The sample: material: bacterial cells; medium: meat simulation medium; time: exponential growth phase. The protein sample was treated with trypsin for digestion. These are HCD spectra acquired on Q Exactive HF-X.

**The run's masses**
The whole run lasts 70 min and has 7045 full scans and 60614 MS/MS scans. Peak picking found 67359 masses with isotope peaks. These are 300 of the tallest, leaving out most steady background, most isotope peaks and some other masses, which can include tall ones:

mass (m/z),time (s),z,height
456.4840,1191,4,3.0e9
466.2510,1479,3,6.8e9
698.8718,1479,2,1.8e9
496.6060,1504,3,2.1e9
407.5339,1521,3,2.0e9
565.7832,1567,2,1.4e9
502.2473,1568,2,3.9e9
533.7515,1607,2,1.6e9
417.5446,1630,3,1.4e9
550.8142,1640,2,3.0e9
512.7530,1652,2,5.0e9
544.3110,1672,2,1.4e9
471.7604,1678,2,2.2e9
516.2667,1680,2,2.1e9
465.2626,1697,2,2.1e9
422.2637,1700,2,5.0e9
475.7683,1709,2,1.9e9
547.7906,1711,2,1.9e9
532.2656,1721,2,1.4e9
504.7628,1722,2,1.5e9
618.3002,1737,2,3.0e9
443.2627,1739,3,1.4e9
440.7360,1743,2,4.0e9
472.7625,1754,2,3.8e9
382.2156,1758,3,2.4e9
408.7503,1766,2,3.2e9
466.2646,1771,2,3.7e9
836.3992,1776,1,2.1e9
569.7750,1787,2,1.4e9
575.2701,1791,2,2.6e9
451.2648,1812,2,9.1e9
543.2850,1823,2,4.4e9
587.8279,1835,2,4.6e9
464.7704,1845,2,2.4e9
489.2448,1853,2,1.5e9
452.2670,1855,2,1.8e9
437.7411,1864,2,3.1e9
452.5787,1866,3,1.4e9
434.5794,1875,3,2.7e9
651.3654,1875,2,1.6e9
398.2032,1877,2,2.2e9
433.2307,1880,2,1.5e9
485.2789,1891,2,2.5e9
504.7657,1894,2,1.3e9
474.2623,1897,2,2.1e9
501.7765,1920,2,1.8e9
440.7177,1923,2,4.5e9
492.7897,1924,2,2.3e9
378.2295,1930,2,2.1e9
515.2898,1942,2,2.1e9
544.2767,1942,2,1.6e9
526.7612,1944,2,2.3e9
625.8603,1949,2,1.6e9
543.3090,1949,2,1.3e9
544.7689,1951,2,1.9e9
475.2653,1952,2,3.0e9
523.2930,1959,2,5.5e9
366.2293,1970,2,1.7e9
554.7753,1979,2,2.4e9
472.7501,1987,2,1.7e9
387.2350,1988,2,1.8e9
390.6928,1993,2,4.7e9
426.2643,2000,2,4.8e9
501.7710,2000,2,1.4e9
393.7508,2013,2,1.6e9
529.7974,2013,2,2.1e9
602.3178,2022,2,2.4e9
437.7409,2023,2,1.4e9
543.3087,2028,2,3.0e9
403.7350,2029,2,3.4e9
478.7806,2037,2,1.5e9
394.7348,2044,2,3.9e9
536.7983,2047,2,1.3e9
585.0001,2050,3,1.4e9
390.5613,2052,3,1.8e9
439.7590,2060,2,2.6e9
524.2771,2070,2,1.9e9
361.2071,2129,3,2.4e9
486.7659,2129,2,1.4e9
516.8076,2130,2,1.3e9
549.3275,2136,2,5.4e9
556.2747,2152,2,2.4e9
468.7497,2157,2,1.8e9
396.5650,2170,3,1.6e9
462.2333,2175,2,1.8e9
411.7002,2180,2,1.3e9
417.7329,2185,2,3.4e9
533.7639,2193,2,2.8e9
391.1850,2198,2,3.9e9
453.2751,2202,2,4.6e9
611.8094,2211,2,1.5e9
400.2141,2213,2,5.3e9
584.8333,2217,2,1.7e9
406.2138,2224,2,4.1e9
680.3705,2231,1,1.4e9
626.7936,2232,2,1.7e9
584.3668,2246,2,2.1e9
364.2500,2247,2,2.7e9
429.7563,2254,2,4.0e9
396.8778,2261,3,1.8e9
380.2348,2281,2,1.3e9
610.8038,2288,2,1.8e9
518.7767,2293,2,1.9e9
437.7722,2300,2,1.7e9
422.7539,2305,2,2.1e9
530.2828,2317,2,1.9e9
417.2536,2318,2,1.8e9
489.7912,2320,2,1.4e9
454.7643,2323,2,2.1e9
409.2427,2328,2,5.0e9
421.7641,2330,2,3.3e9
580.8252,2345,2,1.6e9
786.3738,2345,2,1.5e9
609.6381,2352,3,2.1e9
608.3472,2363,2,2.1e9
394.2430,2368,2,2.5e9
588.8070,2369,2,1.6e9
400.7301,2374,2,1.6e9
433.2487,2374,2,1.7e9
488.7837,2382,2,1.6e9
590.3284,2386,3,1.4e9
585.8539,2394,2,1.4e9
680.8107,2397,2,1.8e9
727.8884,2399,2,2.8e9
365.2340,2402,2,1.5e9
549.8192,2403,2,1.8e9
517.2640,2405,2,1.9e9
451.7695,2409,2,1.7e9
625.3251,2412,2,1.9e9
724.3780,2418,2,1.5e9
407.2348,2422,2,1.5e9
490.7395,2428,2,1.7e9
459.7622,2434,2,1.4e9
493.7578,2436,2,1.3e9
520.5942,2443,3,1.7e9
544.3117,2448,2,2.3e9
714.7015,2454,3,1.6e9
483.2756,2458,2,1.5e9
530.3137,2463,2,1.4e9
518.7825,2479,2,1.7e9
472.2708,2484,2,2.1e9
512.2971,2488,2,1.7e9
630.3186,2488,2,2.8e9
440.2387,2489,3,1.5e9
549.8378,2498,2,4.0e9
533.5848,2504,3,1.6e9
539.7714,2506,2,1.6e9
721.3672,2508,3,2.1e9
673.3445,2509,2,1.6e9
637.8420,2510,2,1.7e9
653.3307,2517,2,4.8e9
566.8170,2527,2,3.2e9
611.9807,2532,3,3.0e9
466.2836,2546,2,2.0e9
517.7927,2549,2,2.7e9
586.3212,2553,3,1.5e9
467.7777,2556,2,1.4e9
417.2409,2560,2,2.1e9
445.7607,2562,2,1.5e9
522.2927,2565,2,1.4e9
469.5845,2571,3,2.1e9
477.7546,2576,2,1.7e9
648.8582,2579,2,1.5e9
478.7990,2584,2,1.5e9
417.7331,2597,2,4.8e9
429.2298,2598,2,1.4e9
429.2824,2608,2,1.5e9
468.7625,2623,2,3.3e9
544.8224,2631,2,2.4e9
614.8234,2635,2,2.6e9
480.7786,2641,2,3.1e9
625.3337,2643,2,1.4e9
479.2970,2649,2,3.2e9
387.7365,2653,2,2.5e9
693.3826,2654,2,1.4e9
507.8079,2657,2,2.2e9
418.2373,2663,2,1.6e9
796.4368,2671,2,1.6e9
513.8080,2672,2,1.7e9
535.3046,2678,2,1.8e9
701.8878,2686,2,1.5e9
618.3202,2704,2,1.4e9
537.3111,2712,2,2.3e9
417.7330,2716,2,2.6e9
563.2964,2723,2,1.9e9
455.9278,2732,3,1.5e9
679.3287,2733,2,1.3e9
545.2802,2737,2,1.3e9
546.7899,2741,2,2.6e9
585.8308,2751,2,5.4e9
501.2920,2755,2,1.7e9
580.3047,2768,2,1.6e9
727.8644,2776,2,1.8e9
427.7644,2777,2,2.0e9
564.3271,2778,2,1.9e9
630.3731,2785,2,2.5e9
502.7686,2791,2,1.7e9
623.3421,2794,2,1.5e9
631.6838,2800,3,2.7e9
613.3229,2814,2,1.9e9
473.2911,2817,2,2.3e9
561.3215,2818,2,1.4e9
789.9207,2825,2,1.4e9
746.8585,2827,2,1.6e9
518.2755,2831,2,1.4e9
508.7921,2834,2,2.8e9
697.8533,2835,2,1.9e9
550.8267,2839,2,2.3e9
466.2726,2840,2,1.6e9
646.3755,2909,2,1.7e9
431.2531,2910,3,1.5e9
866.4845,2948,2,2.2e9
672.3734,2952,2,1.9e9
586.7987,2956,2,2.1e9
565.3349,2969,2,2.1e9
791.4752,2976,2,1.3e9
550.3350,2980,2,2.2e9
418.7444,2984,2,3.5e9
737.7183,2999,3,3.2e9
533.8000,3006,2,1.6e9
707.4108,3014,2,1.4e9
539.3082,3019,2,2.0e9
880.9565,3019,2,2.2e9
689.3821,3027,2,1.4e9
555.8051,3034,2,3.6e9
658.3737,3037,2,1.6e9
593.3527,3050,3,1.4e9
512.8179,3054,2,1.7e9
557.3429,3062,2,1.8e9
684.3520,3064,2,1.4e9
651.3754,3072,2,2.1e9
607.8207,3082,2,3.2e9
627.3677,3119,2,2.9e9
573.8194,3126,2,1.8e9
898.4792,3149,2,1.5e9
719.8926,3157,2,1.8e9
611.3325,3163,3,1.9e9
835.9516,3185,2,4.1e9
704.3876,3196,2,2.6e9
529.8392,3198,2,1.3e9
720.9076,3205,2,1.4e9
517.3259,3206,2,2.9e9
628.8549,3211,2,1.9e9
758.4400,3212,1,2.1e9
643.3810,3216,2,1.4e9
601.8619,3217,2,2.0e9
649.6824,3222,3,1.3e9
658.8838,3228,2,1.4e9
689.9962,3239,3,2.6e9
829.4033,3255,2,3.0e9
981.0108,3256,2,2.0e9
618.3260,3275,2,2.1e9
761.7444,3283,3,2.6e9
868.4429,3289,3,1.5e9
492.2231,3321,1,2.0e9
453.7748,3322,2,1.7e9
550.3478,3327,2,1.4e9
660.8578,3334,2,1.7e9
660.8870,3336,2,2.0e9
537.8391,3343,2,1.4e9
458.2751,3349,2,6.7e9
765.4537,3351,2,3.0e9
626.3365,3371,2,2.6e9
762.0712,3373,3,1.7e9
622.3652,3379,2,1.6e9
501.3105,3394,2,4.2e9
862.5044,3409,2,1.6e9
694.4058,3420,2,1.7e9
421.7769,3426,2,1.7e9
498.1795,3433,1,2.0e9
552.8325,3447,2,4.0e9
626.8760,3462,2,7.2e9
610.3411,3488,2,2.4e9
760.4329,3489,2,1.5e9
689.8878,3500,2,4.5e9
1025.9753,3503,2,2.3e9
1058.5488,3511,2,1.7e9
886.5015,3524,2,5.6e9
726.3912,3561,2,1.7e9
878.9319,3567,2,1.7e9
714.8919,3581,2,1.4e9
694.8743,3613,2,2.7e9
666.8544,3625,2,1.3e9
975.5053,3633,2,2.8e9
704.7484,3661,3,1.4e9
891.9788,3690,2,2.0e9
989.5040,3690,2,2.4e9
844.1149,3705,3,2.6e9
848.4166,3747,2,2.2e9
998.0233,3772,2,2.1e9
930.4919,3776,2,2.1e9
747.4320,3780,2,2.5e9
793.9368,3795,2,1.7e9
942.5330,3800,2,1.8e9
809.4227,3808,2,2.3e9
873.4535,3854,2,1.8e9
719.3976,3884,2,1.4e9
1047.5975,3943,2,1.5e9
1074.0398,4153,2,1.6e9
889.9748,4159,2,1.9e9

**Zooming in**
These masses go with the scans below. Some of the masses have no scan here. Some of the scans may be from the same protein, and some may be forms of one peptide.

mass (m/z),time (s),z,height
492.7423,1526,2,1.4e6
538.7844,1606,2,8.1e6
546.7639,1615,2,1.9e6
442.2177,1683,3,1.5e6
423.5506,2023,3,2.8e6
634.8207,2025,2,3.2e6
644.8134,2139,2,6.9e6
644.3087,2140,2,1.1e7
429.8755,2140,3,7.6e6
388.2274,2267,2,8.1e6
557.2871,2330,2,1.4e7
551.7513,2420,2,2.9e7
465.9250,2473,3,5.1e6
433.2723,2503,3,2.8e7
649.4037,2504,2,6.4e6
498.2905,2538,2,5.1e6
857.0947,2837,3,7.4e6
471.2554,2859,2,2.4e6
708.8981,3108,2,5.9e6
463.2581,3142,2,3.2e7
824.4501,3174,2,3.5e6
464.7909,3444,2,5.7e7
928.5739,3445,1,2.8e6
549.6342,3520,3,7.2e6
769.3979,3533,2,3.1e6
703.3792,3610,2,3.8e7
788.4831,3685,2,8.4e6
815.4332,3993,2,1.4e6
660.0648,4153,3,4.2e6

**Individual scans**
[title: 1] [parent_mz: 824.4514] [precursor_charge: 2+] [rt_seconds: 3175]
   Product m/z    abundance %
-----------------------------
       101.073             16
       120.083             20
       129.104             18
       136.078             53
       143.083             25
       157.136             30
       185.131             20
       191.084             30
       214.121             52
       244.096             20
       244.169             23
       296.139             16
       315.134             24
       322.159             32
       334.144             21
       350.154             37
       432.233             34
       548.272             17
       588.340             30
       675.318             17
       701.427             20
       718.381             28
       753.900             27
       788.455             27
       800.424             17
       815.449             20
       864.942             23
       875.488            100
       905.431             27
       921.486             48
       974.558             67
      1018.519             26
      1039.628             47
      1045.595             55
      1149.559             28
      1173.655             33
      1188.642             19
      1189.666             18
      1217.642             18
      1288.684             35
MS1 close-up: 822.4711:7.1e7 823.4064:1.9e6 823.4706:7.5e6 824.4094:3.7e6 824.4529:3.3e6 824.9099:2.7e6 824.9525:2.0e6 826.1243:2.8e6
What each peak is:
588.340 y5
701.427 y6 +I
1039.628 y9 +PQI
101.073 a1
136.078 imm Y
Likeliest peptide: QSYQTPQIIEQLAK isolated at M+1 - 0.55
Source protein: Acyltransferase 3 domain-containing protein (C122C_1968, A0ABM9UZ82), if the peptide is right

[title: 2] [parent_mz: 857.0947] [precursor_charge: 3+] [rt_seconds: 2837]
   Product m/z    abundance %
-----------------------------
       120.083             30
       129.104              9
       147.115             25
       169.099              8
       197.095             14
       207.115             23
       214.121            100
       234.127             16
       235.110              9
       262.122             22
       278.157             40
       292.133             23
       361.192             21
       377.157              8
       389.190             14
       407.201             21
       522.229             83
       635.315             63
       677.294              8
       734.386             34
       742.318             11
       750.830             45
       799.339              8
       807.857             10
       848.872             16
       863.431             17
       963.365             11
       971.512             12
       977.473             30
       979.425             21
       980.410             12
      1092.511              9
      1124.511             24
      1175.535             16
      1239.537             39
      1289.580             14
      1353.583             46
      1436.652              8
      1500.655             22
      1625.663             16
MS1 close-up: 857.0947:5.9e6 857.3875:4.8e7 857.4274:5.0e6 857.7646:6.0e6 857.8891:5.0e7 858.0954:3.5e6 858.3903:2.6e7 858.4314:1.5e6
What each peak is:
147.115 y1 +K
971.512 y8
235.110 b2 +SF
292.133 b3 +G
207.115 a2
120.083 imm F
Likeliest peptide: SFGLQATISNTSNNYGPYQHIEK - 0.60
Source protein: dTDP-glucose 4,6-dehydratase (C122C_0402, A0ABM9V1U4), if the peptide is right

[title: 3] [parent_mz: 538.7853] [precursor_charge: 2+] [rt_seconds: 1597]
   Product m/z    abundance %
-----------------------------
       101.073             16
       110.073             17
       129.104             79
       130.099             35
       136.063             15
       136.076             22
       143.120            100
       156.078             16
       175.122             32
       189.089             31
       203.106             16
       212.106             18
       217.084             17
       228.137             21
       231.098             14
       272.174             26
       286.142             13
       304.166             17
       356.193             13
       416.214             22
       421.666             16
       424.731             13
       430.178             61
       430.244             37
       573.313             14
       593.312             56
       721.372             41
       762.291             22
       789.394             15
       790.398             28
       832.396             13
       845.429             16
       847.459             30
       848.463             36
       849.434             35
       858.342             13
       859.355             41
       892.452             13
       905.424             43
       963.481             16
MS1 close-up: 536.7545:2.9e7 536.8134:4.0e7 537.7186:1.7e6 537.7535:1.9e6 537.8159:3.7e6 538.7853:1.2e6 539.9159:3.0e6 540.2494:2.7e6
What each peak is:
175.122 y1 +R
272.174 y2 +P
430.244 y4 +GT
593.312 y5 +Y
721.372 y6 +Q
849.434 y7 +Q
963.481 y8 +N
228.137 b2 +IN
356.193 b3 +Q
832.396 y7-NH3
416.214 y7-H2O(2+)
101.073 imm Q
136.076 imm Y
Likeliest peptide: INQQYGTPR - 0.99
Source protein: APC family permease (C122C_1302, A0A9Q3XU38)

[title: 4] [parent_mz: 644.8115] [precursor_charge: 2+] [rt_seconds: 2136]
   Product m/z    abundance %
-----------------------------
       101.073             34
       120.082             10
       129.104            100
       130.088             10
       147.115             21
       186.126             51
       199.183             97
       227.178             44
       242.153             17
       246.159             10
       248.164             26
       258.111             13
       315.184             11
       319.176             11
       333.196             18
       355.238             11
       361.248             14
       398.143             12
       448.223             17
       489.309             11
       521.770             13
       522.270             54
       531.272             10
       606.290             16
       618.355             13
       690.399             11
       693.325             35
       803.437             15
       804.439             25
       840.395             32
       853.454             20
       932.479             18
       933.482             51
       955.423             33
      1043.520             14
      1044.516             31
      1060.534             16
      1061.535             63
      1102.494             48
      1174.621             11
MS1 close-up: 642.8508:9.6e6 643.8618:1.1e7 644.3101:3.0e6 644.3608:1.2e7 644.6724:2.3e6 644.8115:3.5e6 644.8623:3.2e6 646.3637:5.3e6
What each peak is:
319.176 y3 +SGR
606.290 y6 +SAE
693.325 y7 +S
955.423 y9 +DF
1102.494 y10 +F
186.126 b2 +GK
333.196 b3 +F
448.223 b4 +D
840.395 b8
315.184 b3-H2O
120.082 imm F
Likeliest peptide: GKFDFSSAESGR isolated at M+1 - 0.99
Source protein: DUF956 family protein (C122C_1460, A0A9Q3SWX7)

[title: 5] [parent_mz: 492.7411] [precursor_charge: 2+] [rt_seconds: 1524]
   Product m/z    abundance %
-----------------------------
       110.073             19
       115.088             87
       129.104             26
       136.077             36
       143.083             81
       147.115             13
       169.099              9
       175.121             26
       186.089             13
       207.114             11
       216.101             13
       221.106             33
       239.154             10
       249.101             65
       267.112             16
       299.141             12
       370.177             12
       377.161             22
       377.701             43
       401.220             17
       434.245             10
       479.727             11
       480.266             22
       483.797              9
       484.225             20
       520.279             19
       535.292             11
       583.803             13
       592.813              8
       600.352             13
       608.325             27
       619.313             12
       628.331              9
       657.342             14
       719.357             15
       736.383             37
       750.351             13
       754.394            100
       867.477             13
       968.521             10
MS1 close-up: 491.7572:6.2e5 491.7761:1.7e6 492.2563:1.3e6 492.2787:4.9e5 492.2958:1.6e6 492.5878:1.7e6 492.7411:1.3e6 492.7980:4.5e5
What each peak is:
175.121 y1 +R
480.266 y4 +SFA
608.325 y5 +Q
736.383 y6 +Q
249.101 b2 +[Gln->pyro-Glu]-QH
377.161 b3 +Q
719.357 y6-NH3
221.106 a2
484.225 p-NH3(2+)
110.073 imm H
Likeliest peptide: [Gln->pyro-Glu]-QHQQSFAR - 0.99
Source protein: Segregation and condensation protein A (scpA, A0ABM9V0J2)

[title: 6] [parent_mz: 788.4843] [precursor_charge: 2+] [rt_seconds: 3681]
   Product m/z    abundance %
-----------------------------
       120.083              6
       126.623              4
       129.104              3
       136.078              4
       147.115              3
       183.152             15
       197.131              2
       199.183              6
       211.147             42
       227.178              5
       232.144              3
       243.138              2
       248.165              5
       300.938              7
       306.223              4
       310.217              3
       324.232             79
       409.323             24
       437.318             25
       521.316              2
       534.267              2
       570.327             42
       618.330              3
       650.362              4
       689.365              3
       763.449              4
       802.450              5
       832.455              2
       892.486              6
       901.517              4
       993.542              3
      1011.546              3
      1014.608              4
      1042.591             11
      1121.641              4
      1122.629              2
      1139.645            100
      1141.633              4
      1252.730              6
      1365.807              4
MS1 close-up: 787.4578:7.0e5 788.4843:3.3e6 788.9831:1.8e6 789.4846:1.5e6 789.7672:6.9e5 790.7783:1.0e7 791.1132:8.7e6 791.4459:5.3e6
What each peak is:
147.115 y1 +K
248.165 y2 +T
832.455 y7
1042.591 y9 +PI
1139.645 y10 +P
570.327 y10(2+)
1252.730 y11 +L
1365.807 y12 +L
211.147 b2 +LP
324.232 b3 +L
437.318 b4 +L
129.104 y1-H2O
1121.641 y10-H2O
1122.629 y10-NH3
306.223 b3-H2O
183.152 a2
409.323 a4
199.183 int. LL-CO
227.178 int. LL
243.138 int. EL
521.316 int. PPINV
650.362 int. PPINVE
Likeliest peptide: LPLLPPINVELETK - 0.99
Source protein: Segregation and condensation protein A (scpA, A0ABM9V0J2)

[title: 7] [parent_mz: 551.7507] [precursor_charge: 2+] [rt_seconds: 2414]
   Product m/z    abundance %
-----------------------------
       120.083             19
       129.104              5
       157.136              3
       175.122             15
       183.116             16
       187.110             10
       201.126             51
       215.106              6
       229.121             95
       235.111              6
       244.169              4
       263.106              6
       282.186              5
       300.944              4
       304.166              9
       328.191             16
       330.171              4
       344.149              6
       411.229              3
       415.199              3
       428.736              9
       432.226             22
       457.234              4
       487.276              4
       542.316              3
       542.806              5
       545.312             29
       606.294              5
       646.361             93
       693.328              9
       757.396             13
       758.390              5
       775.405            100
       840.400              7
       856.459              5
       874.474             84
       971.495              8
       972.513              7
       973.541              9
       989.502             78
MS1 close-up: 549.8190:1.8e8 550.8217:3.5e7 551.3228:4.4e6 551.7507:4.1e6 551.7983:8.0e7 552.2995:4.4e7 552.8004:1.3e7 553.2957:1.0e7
What each peak is:
175.122 y1 +R
606.294 y6
693.328 y7 +S
840.400 y8 +F
263.106 b2 +FD
235.111 a2
120.083 imm F
Likeliest peptide: FDFSSAESGR - 0.90
Source protein: DUF956 family protein (C122C_1460, A0A9Q3SWX7)

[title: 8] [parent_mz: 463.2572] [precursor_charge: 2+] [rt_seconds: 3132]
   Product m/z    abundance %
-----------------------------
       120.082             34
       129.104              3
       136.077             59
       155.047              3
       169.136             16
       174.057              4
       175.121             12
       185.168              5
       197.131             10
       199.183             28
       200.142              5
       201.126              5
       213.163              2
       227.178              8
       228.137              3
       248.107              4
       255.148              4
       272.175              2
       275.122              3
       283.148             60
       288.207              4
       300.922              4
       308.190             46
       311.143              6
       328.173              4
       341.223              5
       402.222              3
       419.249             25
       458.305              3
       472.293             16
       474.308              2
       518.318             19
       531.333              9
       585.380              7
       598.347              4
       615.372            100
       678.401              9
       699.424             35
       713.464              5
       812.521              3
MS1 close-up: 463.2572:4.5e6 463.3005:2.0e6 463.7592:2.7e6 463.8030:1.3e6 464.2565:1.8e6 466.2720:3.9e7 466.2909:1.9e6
What each peak is:
175.121 y1 +R
288.207 y2 +L
419.249 y3 +M
518.318 y4 +V
615.372 y5 +P
308.190 y5(2+)
311.143 b2 +YF
402.222 y3-NH3
598.347 y5-NH3
283.148 a2
169.136 int. PV-CO
197.131 int. PV
328.173 int. PVM
120.082 imm F
136.077 imm Y
Likeliest peptide: YFPVMLR - 0.99
Source protein: ABC transporter permease (KIJ12_01445, A0A9Q3SWW4)

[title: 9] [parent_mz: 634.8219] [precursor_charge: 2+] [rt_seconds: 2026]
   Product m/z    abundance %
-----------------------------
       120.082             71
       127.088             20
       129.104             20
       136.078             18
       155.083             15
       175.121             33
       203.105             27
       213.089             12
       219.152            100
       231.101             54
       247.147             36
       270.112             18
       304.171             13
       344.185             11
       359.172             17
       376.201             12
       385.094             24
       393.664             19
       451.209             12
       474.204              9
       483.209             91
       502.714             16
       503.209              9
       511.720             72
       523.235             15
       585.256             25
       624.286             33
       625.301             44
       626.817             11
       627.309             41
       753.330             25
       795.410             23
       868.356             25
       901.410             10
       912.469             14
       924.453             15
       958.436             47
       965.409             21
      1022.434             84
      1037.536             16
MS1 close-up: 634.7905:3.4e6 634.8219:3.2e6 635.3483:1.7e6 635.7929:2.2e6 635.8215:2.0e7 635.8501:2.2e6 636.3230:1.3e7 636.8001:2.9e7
What each peak is:
625.301 y5
795.410 y7 +GL
924.453 y8 +E
1037.536 y9 +L
231.101 b2 +TE
344.185 b3 +L
129.104 y1-H2O
213.089 b2-H2O
203.105 a2
Likeliest peptide: TELEGLPDHEK isolated at M+1 - 0.85
Source protein: Diacylglycerol kinase (C122C_0612, A0ABP2B552)

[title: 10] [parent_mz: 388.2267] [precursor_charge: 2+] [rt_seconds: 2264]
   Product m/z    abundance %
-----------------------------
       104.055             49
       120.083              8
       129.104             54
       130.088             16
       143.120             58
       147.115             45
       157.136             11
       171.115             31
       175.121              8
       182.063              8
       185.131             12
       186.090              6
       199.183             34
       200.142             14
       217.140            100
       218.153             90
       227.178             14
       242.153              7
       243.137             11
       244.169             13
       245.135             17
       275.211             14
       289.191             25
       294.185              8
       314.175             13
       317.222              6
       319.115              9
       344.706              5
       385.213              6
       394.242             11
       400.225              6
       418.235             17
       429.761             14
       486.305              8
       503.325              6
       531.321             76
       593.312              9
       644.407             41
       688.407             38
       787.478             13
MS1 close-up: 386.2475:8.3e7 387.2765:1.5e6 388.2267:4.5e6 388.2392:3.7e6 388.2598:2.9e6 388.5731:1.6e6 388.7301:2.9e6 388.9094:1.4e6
What each peak is:
147.115 y1 +K
218.153 y2 +A
289.191 y3 +A
418.235 y4 +E
531.321 y5 +L
644.407 y6 +L
245.135 b2 +ML
129.104 y1-H2O
130.088 y1-NH3
200.142 y2-H2O
400.225 y4-H2O
217.140 a2
199.183 int. LL-CO
227.178 int. LL
243.137 int. LE
314.175 int. LEA
385.213 int. LEAA
104.055 imm M
Likeliest peptide: MLLEAAK - 0.99
Source protein: Acyltransferase 3 domain-containing protein (C122C_1968, A0ABM9UZ82)

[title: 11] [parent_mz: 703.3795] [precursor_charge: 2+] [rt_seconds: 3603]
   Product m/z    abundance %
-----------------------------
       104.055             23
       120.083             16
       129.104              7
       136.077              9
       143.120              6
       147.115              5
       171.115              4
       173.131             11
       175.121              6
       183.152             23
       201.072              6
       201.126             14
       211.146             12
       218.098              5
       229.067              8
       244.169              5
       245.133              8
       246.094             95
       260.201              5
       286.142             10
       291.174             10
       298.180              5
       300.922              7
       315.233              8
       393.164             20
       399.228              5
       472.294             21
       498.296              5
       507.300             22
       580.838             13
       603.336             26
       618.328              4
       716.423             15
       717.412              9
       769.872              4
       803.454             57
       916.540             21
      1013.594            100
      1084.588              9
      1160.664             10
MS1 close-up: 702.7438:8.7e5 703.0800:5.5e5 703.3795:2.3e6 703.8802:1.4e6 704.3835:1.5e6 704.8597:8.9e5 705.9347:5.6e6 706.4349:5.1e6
What each peak is:
175.121 y1 +R
472.294 y4 +PTV
603.336 y5 +M
716.423 y6 +I
803.454 y7 +S
916.540 y8 +I
1013.594 y9 +P
507.300 y9(2+)
1160.664 y10 +F
580.838 y10(2+)
246.094 b2 +MN
393.164 b3 +F
498.296 y9-H2O(2+)
229.067 b2-NH3
218.098 a2
173.131 int. IS-CO
183.152 int. PI-CO
201.126 int. IS
211.146 int. PI
245.133 int. FP
298.180 int. PIS
104.055 imm M
120.083 imm F
Likeliest peptide: MNFPISIMPTVR - 0.99
Source protein: ABC transporter permease (KIJ12_01445, A0A9Q3SWW4)

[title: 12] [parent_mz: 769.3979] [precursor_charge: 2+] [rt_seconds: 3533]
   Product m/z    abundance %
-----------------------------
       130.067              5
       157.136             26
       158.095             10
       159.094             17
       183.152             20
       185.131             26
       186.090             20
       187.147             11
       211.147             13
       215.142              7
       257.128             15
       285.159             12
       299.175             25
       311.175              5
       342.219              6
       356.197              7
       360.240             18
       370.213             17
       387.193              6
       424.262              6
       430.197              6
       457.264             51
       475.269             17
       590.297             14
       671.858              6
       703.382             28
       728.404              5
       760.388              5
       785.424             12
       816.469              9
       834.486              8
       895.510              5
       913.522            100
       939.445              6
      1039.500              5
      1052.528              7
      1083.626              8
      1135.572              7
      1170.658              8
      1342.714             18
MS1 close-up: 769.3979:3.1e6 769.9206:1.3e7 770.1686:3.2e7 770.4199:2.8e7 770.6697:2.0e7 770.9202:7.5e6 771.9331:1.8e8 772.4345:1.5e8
What each peak is:
834.486 y7
816.469 y7-H2O
760.388 p-H2O(2+)
Likeliest peptide: QSEMDIFDLQIAK - 0.60 / AGAGGNGM[Oxidation]VAFRREK isolated at M+1 - 0.10
Source protein: Segregation and condensation protein A (scpA, A0ABM9V0J2), if the peptide is right

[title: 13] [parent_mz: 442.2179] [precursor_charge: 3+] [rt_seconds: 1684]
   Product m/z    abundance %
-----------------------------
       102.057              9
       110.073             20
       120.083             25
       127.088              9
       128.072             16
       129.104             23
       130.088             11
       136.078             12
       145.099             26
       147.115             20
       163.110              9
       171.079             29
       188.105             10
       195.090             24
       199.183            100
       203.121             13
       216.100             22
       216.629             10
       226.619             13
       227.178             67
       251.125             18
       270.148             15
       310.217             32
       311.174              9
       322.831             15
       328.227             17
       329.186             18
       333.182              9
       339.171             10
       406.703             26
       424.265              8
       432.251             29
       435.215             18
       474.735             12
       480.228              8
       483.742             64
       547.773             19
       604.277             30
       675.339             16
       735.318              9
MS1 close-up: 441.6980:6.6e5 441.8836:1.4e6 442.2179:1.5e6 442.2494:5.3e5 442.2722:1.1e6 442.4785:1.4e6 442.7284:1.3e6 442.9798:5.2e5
What each peak is:
147.115 y1 +K
333.182 y3 +GE
432.251 y4 +V
216.629 y4(2+)
675.339 y7 +GEG
406.703 y8(2+) +H
435.215 y9(2+) +G
483.742 y10(2+) +P
322.831 y10(3+)
129.104 y1-H2O
130.088 y1-NH3
474.735 y10-H2O(2+)
102.057 a1
110.073 imm H
Likeliest peptide: EDLPGHGEGVGEK isolated at M+1 - 0.99
Source protein: dTDP-glucose 4,6-dehydratase (C122C_0402, A0ABM9V1U4)

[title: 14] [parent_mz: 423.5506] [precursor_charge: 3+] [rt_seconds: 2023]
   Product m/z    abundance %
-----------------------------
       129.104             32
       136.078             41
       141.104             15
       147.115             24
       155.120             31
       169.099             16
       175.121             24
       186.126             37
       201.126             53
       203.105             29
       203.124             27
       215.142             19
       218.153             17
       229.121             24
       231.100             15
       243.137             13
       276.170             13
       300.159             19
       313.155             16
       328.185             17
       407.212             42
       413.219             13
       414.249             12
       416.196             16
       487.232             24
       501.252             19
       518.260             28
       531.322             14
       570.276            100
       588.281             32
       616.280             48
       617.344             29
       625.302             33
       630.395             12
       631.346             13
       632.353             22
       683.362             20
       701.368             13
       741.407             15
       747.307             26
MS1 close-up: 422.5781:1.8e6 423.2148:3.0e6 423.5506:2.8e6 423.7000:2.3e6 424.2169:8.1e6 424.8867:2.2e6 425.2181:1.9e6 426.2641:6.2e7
What each peak is:
147.115 y1 +K
413.219 y3 +HE
625.302 y5 +PD
313.155 y5(2+)
231.100 b2 +TE
129.104 y1-H2O
203.105 a2
Likeliest peptide: TELEGLPDHEK isolated at M+1 - 0.50
Source protein: Diacylglycerol kinase (C122C_0612, A0ABP2B552), if the peptide is right

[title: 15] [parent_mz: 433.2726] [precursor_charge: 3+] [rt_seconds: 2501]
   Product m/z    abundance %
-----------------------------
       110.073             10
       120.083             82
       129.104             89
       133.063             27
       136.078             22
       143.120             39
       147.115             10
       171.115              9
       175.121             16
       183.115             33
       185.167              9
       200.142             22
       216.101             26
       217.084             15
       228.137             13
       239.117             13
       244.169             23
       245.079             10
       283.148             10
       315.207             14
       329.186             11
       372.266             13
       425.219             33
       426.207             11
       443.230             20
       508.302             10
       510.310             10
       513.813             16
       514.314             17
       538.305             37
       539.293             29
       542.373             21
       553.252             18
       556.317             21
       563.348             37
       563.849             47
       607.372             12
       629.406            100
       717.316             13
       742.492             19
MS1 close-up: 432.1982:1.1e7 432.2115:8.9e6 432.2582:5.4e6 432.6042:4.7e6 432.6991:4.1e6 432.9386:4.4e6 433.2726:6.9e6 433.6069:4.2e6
What each peak is:
147.115 y1 +K
244.169 y2 +P
372.266 y3 +K
542.373 y5 +GI
629.406 y6 +S
315.207 y6(2+)
742.492 y7 +I
228.137 b2 +QV
329.186 b3 +T
443.230 b4 +N
556.317 b5 +I
129.104 y1-H2O
425.219 b4-H2O
426.207 b4-NH3
538.305 b5-H2O
539.293 b5-NH3
200.142 a2
Likeliest peptide: QVTNIISGIKPK - 0.99
Source protein: dTDP-glucose 4,6-dehydratase (C122C_0402, A0ABM9V1U4)

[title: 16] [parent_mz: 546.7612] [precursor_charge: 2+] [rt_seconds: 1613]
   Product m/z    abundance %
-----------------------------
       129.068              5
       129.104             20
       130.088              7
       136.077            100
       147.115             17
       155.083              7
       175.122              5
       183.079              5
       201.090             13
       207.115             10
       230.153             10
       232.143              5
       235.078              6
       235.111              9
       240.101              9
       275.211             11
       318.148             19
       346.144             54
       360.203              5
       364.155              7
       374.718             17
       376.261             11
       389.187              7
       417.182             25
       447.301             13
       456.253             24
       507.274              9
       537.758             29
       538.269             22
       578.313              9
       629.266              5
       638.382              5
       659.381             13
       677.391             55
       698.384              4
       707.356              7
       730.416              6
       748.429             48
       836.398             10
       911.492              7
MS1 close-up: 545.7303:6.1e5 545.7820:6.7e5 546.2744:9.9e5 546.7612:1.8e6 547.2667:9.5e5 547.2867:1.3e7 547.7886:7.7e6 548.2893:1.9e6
What each peak is:
175.122 y1 +R
232.143 y2 +G
360.203 y3 +Q
507.274 y4 +F
578.313 y5 +A
707.356 y6 +E
836.398 y7 +E
240.101 b2-NH3
537.758 p-H2O(2+)
Likeliest peptide: QQEEAFQGR - 0.90
Source protein: Ribonuclease HII (rnhB, A0A9Q3SVG3)

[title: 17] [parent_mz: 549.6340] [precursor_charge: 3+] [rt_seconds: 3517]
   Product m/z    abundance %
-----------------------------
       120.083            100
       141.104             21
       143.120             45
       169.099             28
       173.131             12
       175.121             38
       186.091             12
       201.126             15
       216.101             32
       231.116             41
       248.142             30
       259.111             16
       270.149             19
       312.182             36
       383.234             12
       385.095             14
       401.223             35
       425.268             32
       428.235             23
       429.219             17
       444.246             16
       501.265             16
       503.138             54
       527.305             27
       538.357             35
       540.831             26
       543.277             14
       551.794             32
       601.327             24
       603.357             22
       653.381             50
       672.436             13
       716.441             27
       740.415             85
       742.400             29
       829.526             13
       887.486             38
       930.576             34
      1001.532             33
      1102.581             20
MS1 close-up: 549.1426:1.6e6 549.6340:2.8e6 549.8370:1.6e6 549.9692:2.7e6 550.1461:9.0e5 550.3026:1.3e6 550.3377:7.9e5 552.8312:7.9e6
What each peak is:
175.121 y1 +R
312.182 y2 +H
425.268 y3 +L
538.357 y4 +L
653.381 y5 +D
740.415 y6 +S
887.486 y7 +F
444.246 y7(2+)
1001.532 y8 +N
501.265 y8(2+)
1102.581 y9 +T
551.794 y9(2+)
601.327 y10(2+) +V
543.277 y9-NH3(2+)
259.111 b2-NH3
428.235 b4-H2O
429.219 b4-NH3
527.305 b5-H2O
742.400 b7-H2O
248.142 a2
173.131 int. VT-CO
201.126 int. VT
216.101 int. TN
120.083 imm F
Likeliest peptide: QFGIVTNFSDLLHR - 0.99
Source protein: Diacylglycerol kinase (C122C_0612, A0ABP2B552)

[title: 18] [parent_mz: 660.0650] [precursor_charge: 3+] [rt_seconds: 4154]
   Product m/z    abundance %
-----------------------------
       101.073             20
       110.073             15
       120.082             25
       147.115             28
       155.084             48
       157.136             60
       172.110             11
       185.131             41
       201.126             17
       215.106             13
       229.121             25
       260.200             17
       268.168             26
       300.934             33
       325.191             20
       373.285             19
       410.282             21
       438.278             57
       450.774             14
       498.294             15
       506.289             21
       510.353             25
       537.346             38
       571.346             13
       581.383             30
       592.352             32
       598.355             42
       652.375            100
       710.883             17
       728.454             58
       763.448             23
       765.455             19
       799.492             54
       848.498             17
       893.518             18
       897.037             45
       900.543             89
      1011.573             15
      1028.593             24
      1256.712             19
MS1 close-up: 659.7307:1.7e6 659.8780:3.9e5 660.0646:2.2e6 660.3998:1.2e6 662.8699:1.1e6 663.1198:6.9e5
What each peak is:
147.115 y1 +K
260.200 y2 +L
373.285 y3 +L
581.383 y5 +AH
728.454 y6 +F
799.492 y7 +A
900.543 y8 +T
450.774 y8(2+)
1028.593 y9 +Q
571.346 y10(2+) +L
1256.712 y11 +D
763.448 y14(2+) +GLV
848.498 y16(2+) +GL
897.037 y17(2+) +P
598.355 y17(3+)
185.131 b2 +LA
1011.573 y9-NH3
506.289 y9-NH3(2+)
157.136 a2
155.084 int. PG
201.126 int. DL-CO
215.106 int. VD
229.121 int. DL
268.168 int. PGL
325.191 int. PGLG
438.278 int. PGLGL
537.346 int. PGLGLV
101.073 imm Q
110.073 imm H
120.082 imm F
Likeliest peptide: LAPGLGLVDLQTAFAHLLK isolated at M+1 - 0.99
Source protein: Segregation and condensation protein A (scpA, A0ABM9V0J2)

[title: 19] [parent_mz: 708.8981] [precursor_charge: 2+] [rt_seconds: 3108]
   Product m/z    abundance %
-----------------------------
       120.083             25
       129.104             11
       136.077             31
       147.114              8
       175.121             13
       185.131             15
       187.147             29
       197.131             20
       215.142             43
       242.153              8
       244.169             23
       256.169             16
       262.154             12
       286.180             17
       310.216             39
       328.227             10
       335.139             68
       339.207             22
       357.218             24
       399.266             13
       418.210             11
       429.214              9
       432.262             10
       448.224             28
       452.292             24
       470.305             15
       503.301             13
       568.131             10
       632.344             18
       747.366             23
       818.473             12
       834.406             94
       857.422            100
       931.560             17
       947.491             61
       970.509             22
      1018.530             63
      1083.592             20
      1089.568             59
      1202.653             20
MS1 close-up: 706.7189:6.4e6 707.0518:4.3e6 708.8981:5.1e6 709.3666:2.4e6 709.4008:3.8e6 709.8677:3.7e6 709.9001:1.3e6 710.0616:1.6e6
What each peak is:
175.121 y1 +R
262.154 y2 +S
432.262 y4 +GI
503.301 y5 +A
632.344 y6 +E
747.366 y7 +D
834.406 y8 +S
947.491 y9 +L
1018.530 y10 +A
1089.568 y11 +A
1202.653 y12 +I
215.142 b2 +IT
328.227 b3 +I
399.266 b4 +A
470.305 b5 +A
197.131 b2-H2O
310.216 b3-H2O
452.292 b5-H2O
187.147 a2
185.131 int. IA
242.153 int. AGI
256.169 int. IAA
286.180 int. TIA
357.218 int. TIAA
Likeliest peptide: ITIAALSDEAGISR - 0.99
Source protein: TetR/AcrR family transcriptional regulator (KIJ12_04535, A0A9Q3SWU7)
Further peaks fit a co-eluting peptide: NGYIIPGLGDAGDR, charge 2, m/z 709.37; its peaks: b3 335.139, y4 418.210, b4 448.224, y9 857.422, y10 970.509, y11 1083.592

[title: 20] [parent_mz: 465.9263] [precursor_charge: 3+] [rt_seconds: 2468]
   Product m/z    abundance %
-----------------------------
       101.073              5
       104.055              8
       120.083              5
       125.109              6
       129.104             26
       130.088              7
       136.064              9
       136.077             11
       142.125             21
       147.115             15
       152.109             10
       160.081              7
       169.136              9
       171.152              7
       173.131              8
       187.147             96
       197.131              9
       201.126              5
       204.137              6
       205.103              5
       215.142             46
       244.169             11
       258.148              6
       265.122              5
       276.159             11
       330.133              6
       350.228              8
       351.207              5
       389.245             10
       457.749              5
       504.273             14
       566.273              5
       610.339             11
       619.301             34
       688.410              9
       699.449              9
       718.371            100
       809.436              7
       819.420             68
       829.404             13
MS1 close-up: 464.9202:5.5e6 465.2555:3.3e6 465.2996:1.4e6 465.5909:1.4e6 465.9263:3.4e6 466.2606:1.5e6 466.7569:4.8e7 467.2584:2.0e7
What each peak is:
147.115 y1 +K
244.169 y2 +P
809.436 y7
215.142 b2 +TL
130.088 y1-NH3
197.131 b2-H2O
187.147 a2
104.055 imm M
Likeliest peptide: TLAAMVSNNHIPK - 0.90
Source protein: APC family permease (C122C_1302, A0A9Q3XU38)

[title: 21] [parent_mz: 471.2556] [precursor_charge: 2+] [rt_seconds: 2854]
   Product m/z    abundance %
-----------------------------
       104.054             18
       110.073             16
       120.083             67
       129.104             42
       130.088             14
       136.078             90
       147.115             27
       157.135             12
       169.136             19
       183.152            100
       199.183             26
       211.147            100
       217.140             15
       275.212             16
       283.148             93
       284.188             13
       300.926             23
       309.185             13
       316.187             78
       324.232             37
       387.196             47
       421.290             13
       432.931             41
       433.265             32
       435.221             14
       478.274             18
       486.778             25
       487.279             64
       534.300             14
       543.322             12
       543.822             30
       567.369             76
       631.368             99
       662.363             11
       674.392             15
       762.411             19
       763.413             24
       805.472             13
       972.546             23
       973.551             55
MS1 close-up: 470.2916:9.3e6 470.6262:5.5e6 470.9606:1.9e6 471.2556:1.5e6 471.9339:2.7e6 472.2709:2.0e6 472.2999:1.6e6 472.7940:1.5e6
What each peak is:
534.300 y4
631.368 y5 +P
316.187 y5(2+)
283.148 a2
104.054 imm M
120.083 imm F
136.078 imm Y
Likeliest peptide: YFPVM[Oxidation]LR - 0.80
Source protein: ABC transporter permease (KIJ12_01445, A0A9Q3SWW4), if the peptide is right

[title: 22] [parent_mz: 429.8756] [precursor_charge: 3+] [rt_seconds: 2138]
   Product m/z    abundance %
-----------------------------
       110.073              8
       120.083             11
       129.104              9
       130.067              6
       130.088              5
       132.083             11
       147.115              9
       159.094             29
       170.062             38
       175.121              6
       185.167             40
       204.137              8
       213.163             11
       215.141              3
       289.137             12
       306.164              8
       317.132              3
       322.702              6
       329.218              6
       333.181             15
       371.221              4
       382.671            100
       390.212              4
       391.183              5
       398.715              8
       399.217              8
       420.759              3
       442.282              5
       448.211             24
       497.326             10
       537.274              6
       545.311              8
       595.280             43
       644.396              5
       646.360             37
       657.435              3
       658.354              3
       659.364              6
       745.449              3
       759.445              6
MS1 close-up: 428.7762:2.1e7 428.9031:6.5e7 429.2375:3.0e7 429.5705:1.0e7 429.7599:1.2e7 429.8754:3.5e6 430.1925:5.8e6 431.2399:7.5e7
What each peak is:
175.121 y1 +R
448.211 b4
595.280 b5 +F
289.137 b5-H2O(2+)
120.083 imm F
Likeliest peptide: GKFDFSSAESGR - 0.85
Source protein: DUF956 family protein (C122C_1460, A0A9Q3SWX7)

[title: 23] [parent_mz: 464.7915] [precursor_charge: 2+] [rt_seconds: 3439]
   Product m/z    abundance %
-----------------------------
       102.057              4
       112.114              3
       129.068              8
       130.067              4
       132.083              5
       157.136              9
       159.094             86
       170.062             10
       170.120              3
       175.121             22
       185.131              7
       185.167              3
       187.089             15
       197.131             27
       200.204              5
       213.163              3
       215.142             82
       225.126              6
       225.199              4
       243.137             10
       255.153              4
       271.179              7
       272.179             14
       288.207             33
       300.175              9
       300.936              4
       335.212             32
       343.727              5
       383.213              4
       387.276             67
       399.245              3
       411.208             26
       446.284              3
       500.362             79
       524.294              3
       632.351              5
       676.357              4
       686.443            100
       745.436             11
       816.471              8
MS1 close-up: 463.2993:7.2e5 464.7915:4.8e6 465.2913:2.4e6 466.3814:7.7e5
What each peak is:
175.121 y1 +R
288.207 y2 +L
387.276 y3 +V
500.362 y4 +L
686.443 y5 +W
343.727 y5(2+)
243.137 b2 +EI
271.179 y2-NH3
335.212 y5-NH3(2+)
225.126 b2-H2O
411.208 b3-H2O
524.294 b4-H2O
102.057 a1
215.142 a2
185.167 int. LV-CO
213.163 int. LV
272.179 int. IW-CO
300.175 int. IW
399.245 int. WLV
159.094 imm W
Likeliest peptide: EIWLVLR - 0.99
Source protein: ABC transporter permease (KIJ12_01445, A0A9Q3SWW4)
Further peaks fit a co-eluting peptide: IALADWLK, charge 2, m/z 465.28; its peaks: b2 185.131, y3 446.284, y5 632.351, y6 745.436, y7 816.471

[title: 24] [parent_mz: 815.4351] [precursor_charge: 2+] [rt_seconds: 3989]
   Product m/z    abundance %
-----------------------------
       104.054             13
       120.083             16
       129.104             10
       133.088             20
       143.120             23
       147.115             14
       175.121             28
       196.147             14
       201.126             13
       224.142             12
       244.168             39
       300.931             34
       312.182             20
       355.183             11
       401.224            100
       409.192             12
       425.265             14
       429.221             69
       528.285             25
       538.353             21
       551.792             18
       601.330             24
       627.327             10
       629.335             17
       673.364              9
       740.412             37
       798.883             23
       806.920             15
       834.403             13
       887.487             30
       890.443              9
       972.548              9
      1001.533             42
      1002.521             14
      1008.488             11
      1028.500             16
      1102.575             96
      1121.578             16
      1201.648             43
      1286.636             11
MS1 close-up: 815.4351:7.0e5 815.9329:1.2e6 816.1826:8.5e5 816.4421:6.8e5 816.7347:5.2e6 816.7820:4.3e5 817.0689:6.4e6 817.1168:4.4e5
Relative to scan 17, the neutral mass is about 17.02 Da lighter. Shared peaks include scan 17's y3, y4, y6, y7, y8, y9, y9(2+) and y10(2+).
What each peak is:
175.121 y1 +R
312.182 y2 +H
425.265 y3 +L
538.353 y4 +L
740.412 y6 +SD
887.487 y7 +F
1001.533 y8 +N
1102.575 y9 +T
551.792 y9(2+)
1201.648 y10 +V
601.330 y10(2+)
429.221 b4
528.285 b5 +V
629.335 b6 +T
890.443 b8 +NF
401.224 a4
806.920 p-NH3(2+)
201.126 int. VT
120.083 imm F
Likeliest peptide: [Gln->pyro-Glu]-QFGIVTNFSDLLHR - 0.99
Source protein: Diacylglycerol kinase (C122C_0612, A0ABP2B552)

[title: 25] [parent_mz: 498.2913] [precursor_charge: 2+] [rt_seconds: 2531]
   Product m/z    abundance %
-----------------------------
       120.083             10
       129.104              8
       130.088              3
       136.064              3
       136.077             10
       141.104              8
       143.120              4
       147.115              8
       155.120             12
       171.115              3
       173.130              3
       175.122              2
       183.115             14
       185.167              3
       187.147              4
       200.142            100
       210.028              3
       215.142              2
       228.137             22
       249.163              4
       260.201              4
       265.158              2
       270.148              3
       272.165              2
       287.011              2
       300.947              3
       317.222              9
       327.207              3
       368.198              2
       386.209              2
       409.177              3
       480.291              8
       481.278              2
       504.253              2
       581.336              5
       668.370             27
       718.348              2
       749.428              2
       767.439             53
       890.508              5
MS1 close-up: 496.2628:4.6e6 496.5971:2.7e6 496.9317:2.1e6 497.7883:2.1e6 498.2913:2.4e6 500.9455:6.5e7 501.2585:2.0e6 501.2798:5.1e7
What each peak is:
147.115 y1 +K
260.201 y2 +L
317.222 y3 +G
480.291 y4 +Y
581.336 y5 +T
668.370 y6 +S
767.439 y7 +V
228.137 b2 +NI
327.207 b3 +V
129.104 y1-H2O
130.088 y1-NH3
749.428 y7-H2O
718.348 b7-NH3
200.142 a2
143.120 int. GL-CO
171.115 int. GL
409.177 int. STYG
136.077 imm Y
Likeliest peptide: NIVSTYGLK isolated at M+1 - 0.99
Source protein: Acyltransferase 3 domain-containing protein (C122C_1968, A0ABM9UZ82)

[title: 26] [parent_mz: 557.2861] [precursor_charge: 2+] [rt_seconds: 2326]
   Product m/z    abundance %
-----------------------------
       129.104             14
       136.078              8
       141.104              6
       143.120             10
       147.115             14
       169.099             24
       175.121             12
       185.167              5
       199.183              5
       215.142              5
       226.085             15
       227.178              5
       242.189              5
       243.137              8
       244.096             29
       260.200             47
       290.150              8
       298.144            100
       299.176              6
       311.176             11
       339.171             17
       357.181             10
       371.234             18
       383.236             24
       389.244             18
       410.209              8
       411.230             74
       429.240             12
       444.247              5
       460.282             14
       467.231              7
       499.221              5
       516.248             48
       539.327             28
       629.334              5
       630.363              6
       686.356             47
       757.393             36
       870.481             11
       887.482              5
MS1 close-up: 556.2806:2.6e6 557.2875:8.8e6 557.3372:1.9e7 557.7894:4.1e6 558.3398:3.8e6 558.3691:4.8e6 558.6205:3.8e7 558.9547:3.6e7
What each peak is:
175.121 y1 +R
290.150 y2 +D
516.248 y4 +PE
629.334 y5 +L
686.356 y6 +G
757.393 y7 +A
870.481 y8 +L
244.096 b2 +EN
357.181 b3 +L
499.221 y4-NH3
226.085 b2-H2O
339.171 b3-H2O
410.209 b4-H2O
467.231 b5-H2O
299.176 int. NLA
Likeliest peptide: ENLAGLPEDR - 0.99
Source protein: dTDP-glucose 4,6-dehydratase (C122C_0402, A0ABM9V1U4)

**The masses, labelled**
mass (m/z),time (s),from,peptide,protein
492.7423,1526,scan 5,[Gln->pyro-Glu]-QHQQSFAR,scpA
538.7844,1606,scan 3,INQQYGTPR,APC family permease (A0A9Q3XU38)
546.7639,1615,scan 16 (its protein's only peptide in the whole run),QQEEAFQGR,rnhB (rests on one peptide)
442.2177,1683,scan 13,EDLPGHGEGVGEK isolated at M+1,"dTDP-glucose 4,6-dehydratase (A0ABM9V1U4)"
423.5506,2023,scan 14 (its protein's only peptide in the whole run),TELEGLPDHEK isolated at M+1 (uncertain),"Diacylglycerol kinase (A0ABP2B552), if the peptide is right (rests on one peptide)"
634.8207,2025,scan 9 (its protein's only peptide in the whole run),TELEGLPDHEK isolated at M+1,Diacylglycerol kinase (A0ABP2B552) (rests on one peptide)
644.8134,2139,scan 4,GKFDFSSAESGR isolated at M+1,DUF956 family protein (A0A9Q3SWX7)
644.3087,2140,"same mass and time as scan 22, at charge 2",GKFDFSSAESGR,DUF956 family protein (A0A9Q3SWX7)
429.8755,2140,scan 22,GKFDFSSAESGR,DUF956 family protein (A0A9Q3SWX7)
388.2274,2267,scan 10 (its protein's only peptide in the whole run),MLLEAAK,Acyltransferase 3 domain-containing protein (A0ABM9UZ82) (rests on one peptide)
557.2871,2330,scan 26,ENLAGLPEDR,"dTDP-glucose 4,6-dehydratase (A0ABM9V1U4)"
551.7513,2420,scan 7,FDFSSAESGR,DUF956 family protein (A0A9Q3SWX7)
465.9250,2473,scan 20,TLAAMVSNNHIPK,APC family permease (A0A9Q3XU38)
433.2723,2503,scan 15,QVTNIISGIKPK,"dTDP-glucose 4,6-dehydratase (A0ABM9V1U4)"
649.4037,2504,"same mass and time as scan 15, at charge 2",QVTNIISGIKPK,"dTDP-glucose 4,6-dehydratase (A0ABM9V1U4)"
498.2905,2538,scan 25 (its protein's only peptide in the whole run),NIVSTYGLK isolated at M+1,Acyltransferase 3 domain-containing protein (A0ABM9UZ82) (rests on one peptide)
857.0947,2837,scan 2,SFGLQATISNTSNNYGPYQHIEK (uncertain),"dTDP-glucose 4,6-dehydratase (A0ABM9V1U4), if the peptide is right"
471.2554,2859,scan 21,YFPVM[Oxidation]LR (uncertain),"ABC transporter permease (A0A9Q3SWW4), if the peptide is right"
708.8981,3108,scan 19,ITIAALSDEAGISR,TetR/AcrR family transcriptional regulator (A0A9Q3SWU7)
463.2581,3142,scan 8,YFPVMLR,ABC transporter permease (A0A9Q3SWW4)
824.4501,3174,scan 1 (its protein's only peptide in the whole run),QSYQTPQIIEQLAK isolated at M+1 (uncertain),"Acyltransferase 3 domain-containing protein (A0ABM9UZ82), if the peptide is right (rests on one peptide)"
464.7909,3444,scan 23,EIWLVLR,ABC transporter permease (A0A9Q3SWW4)
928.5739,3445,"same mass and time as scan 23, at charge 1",EIWLVLR,ABC transporter permease (A0A9Q3SWW4)
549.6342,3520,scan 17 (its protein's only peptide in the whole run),QFGIVTNFSDLLHR,Diacylglycerol kinase (A0ABP2B552) (rests on one peptide)
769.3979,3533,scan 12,QSEMDIFDLQIAK (uncertain),"scpA, if the peptide is right"
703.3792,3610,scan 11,MNFPISIMPTVR,ABC transporter permease (A0A9Q3SWW4)
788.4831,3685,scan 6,LPLLPPINVELETK,scpA
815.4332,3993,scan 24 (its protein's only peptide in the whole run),[Gln->pyro-Glu]-QFGIVTNFSDLLHR,Diacylglycerol kinase (A0ABP2B552) (rests on one peptide)
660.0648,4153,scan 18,LAPGLGLVDLQTAFAHLLK isolated at M+1,scpA

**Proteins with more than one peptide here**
- Scans 3 and 20: 2 peptides of APC family permease (C122C_1302, A0A9Q3XU38). These scans cover residues 321-333 and 338-346 of its 532 residues.
- Scans 4, 7 and 22: 2 peptides of DUF956 family protein (C122C_1460, A0A9Q3SWX7). These scans cover residues 78-89 of its 125 residues.
- Scans 5, 6 and 18: 3 peptides of Segregation and condensation protein A (scpA, A0ABM9V0J2). These scans cover residues 126-166 of its 258 residues. Scan 12 may belong here too.
- Scans 8, 11 and 23: 3 peptides of ABC transporter permease (KIJ12_01445, A0A9Q3SWW4). These scans cover residues 3-9, 14-20 and 105-116 of its 271 residues. Scan 21 may belong here too.
- Scans 9, 17 and 24: 2 peptides of Diacylglycerol kinase (C122C_0612, A0ABP2B552). These scans cover residues 9-19 and 142-155 of its 157 residues. Scan 14 may belong here too.
- Scans 10 and 25: 2 peptides of Acyltransferase 3 domain-containing protein (C122C_1968, A0ABM9UZ82). These scans cover residues 443-451 and 562-568 of its 619 residues. Scan 1 may belong here too.
- Scans 13, 15 and 26: 3 peptides of dTDP-glucose 4,6-dehydratase (C122C_0402, A0ABM9V1U4). These scans cover residues 46-55, 136-148 and 205-216 of its 345 residues. Scan 2 may belong here too.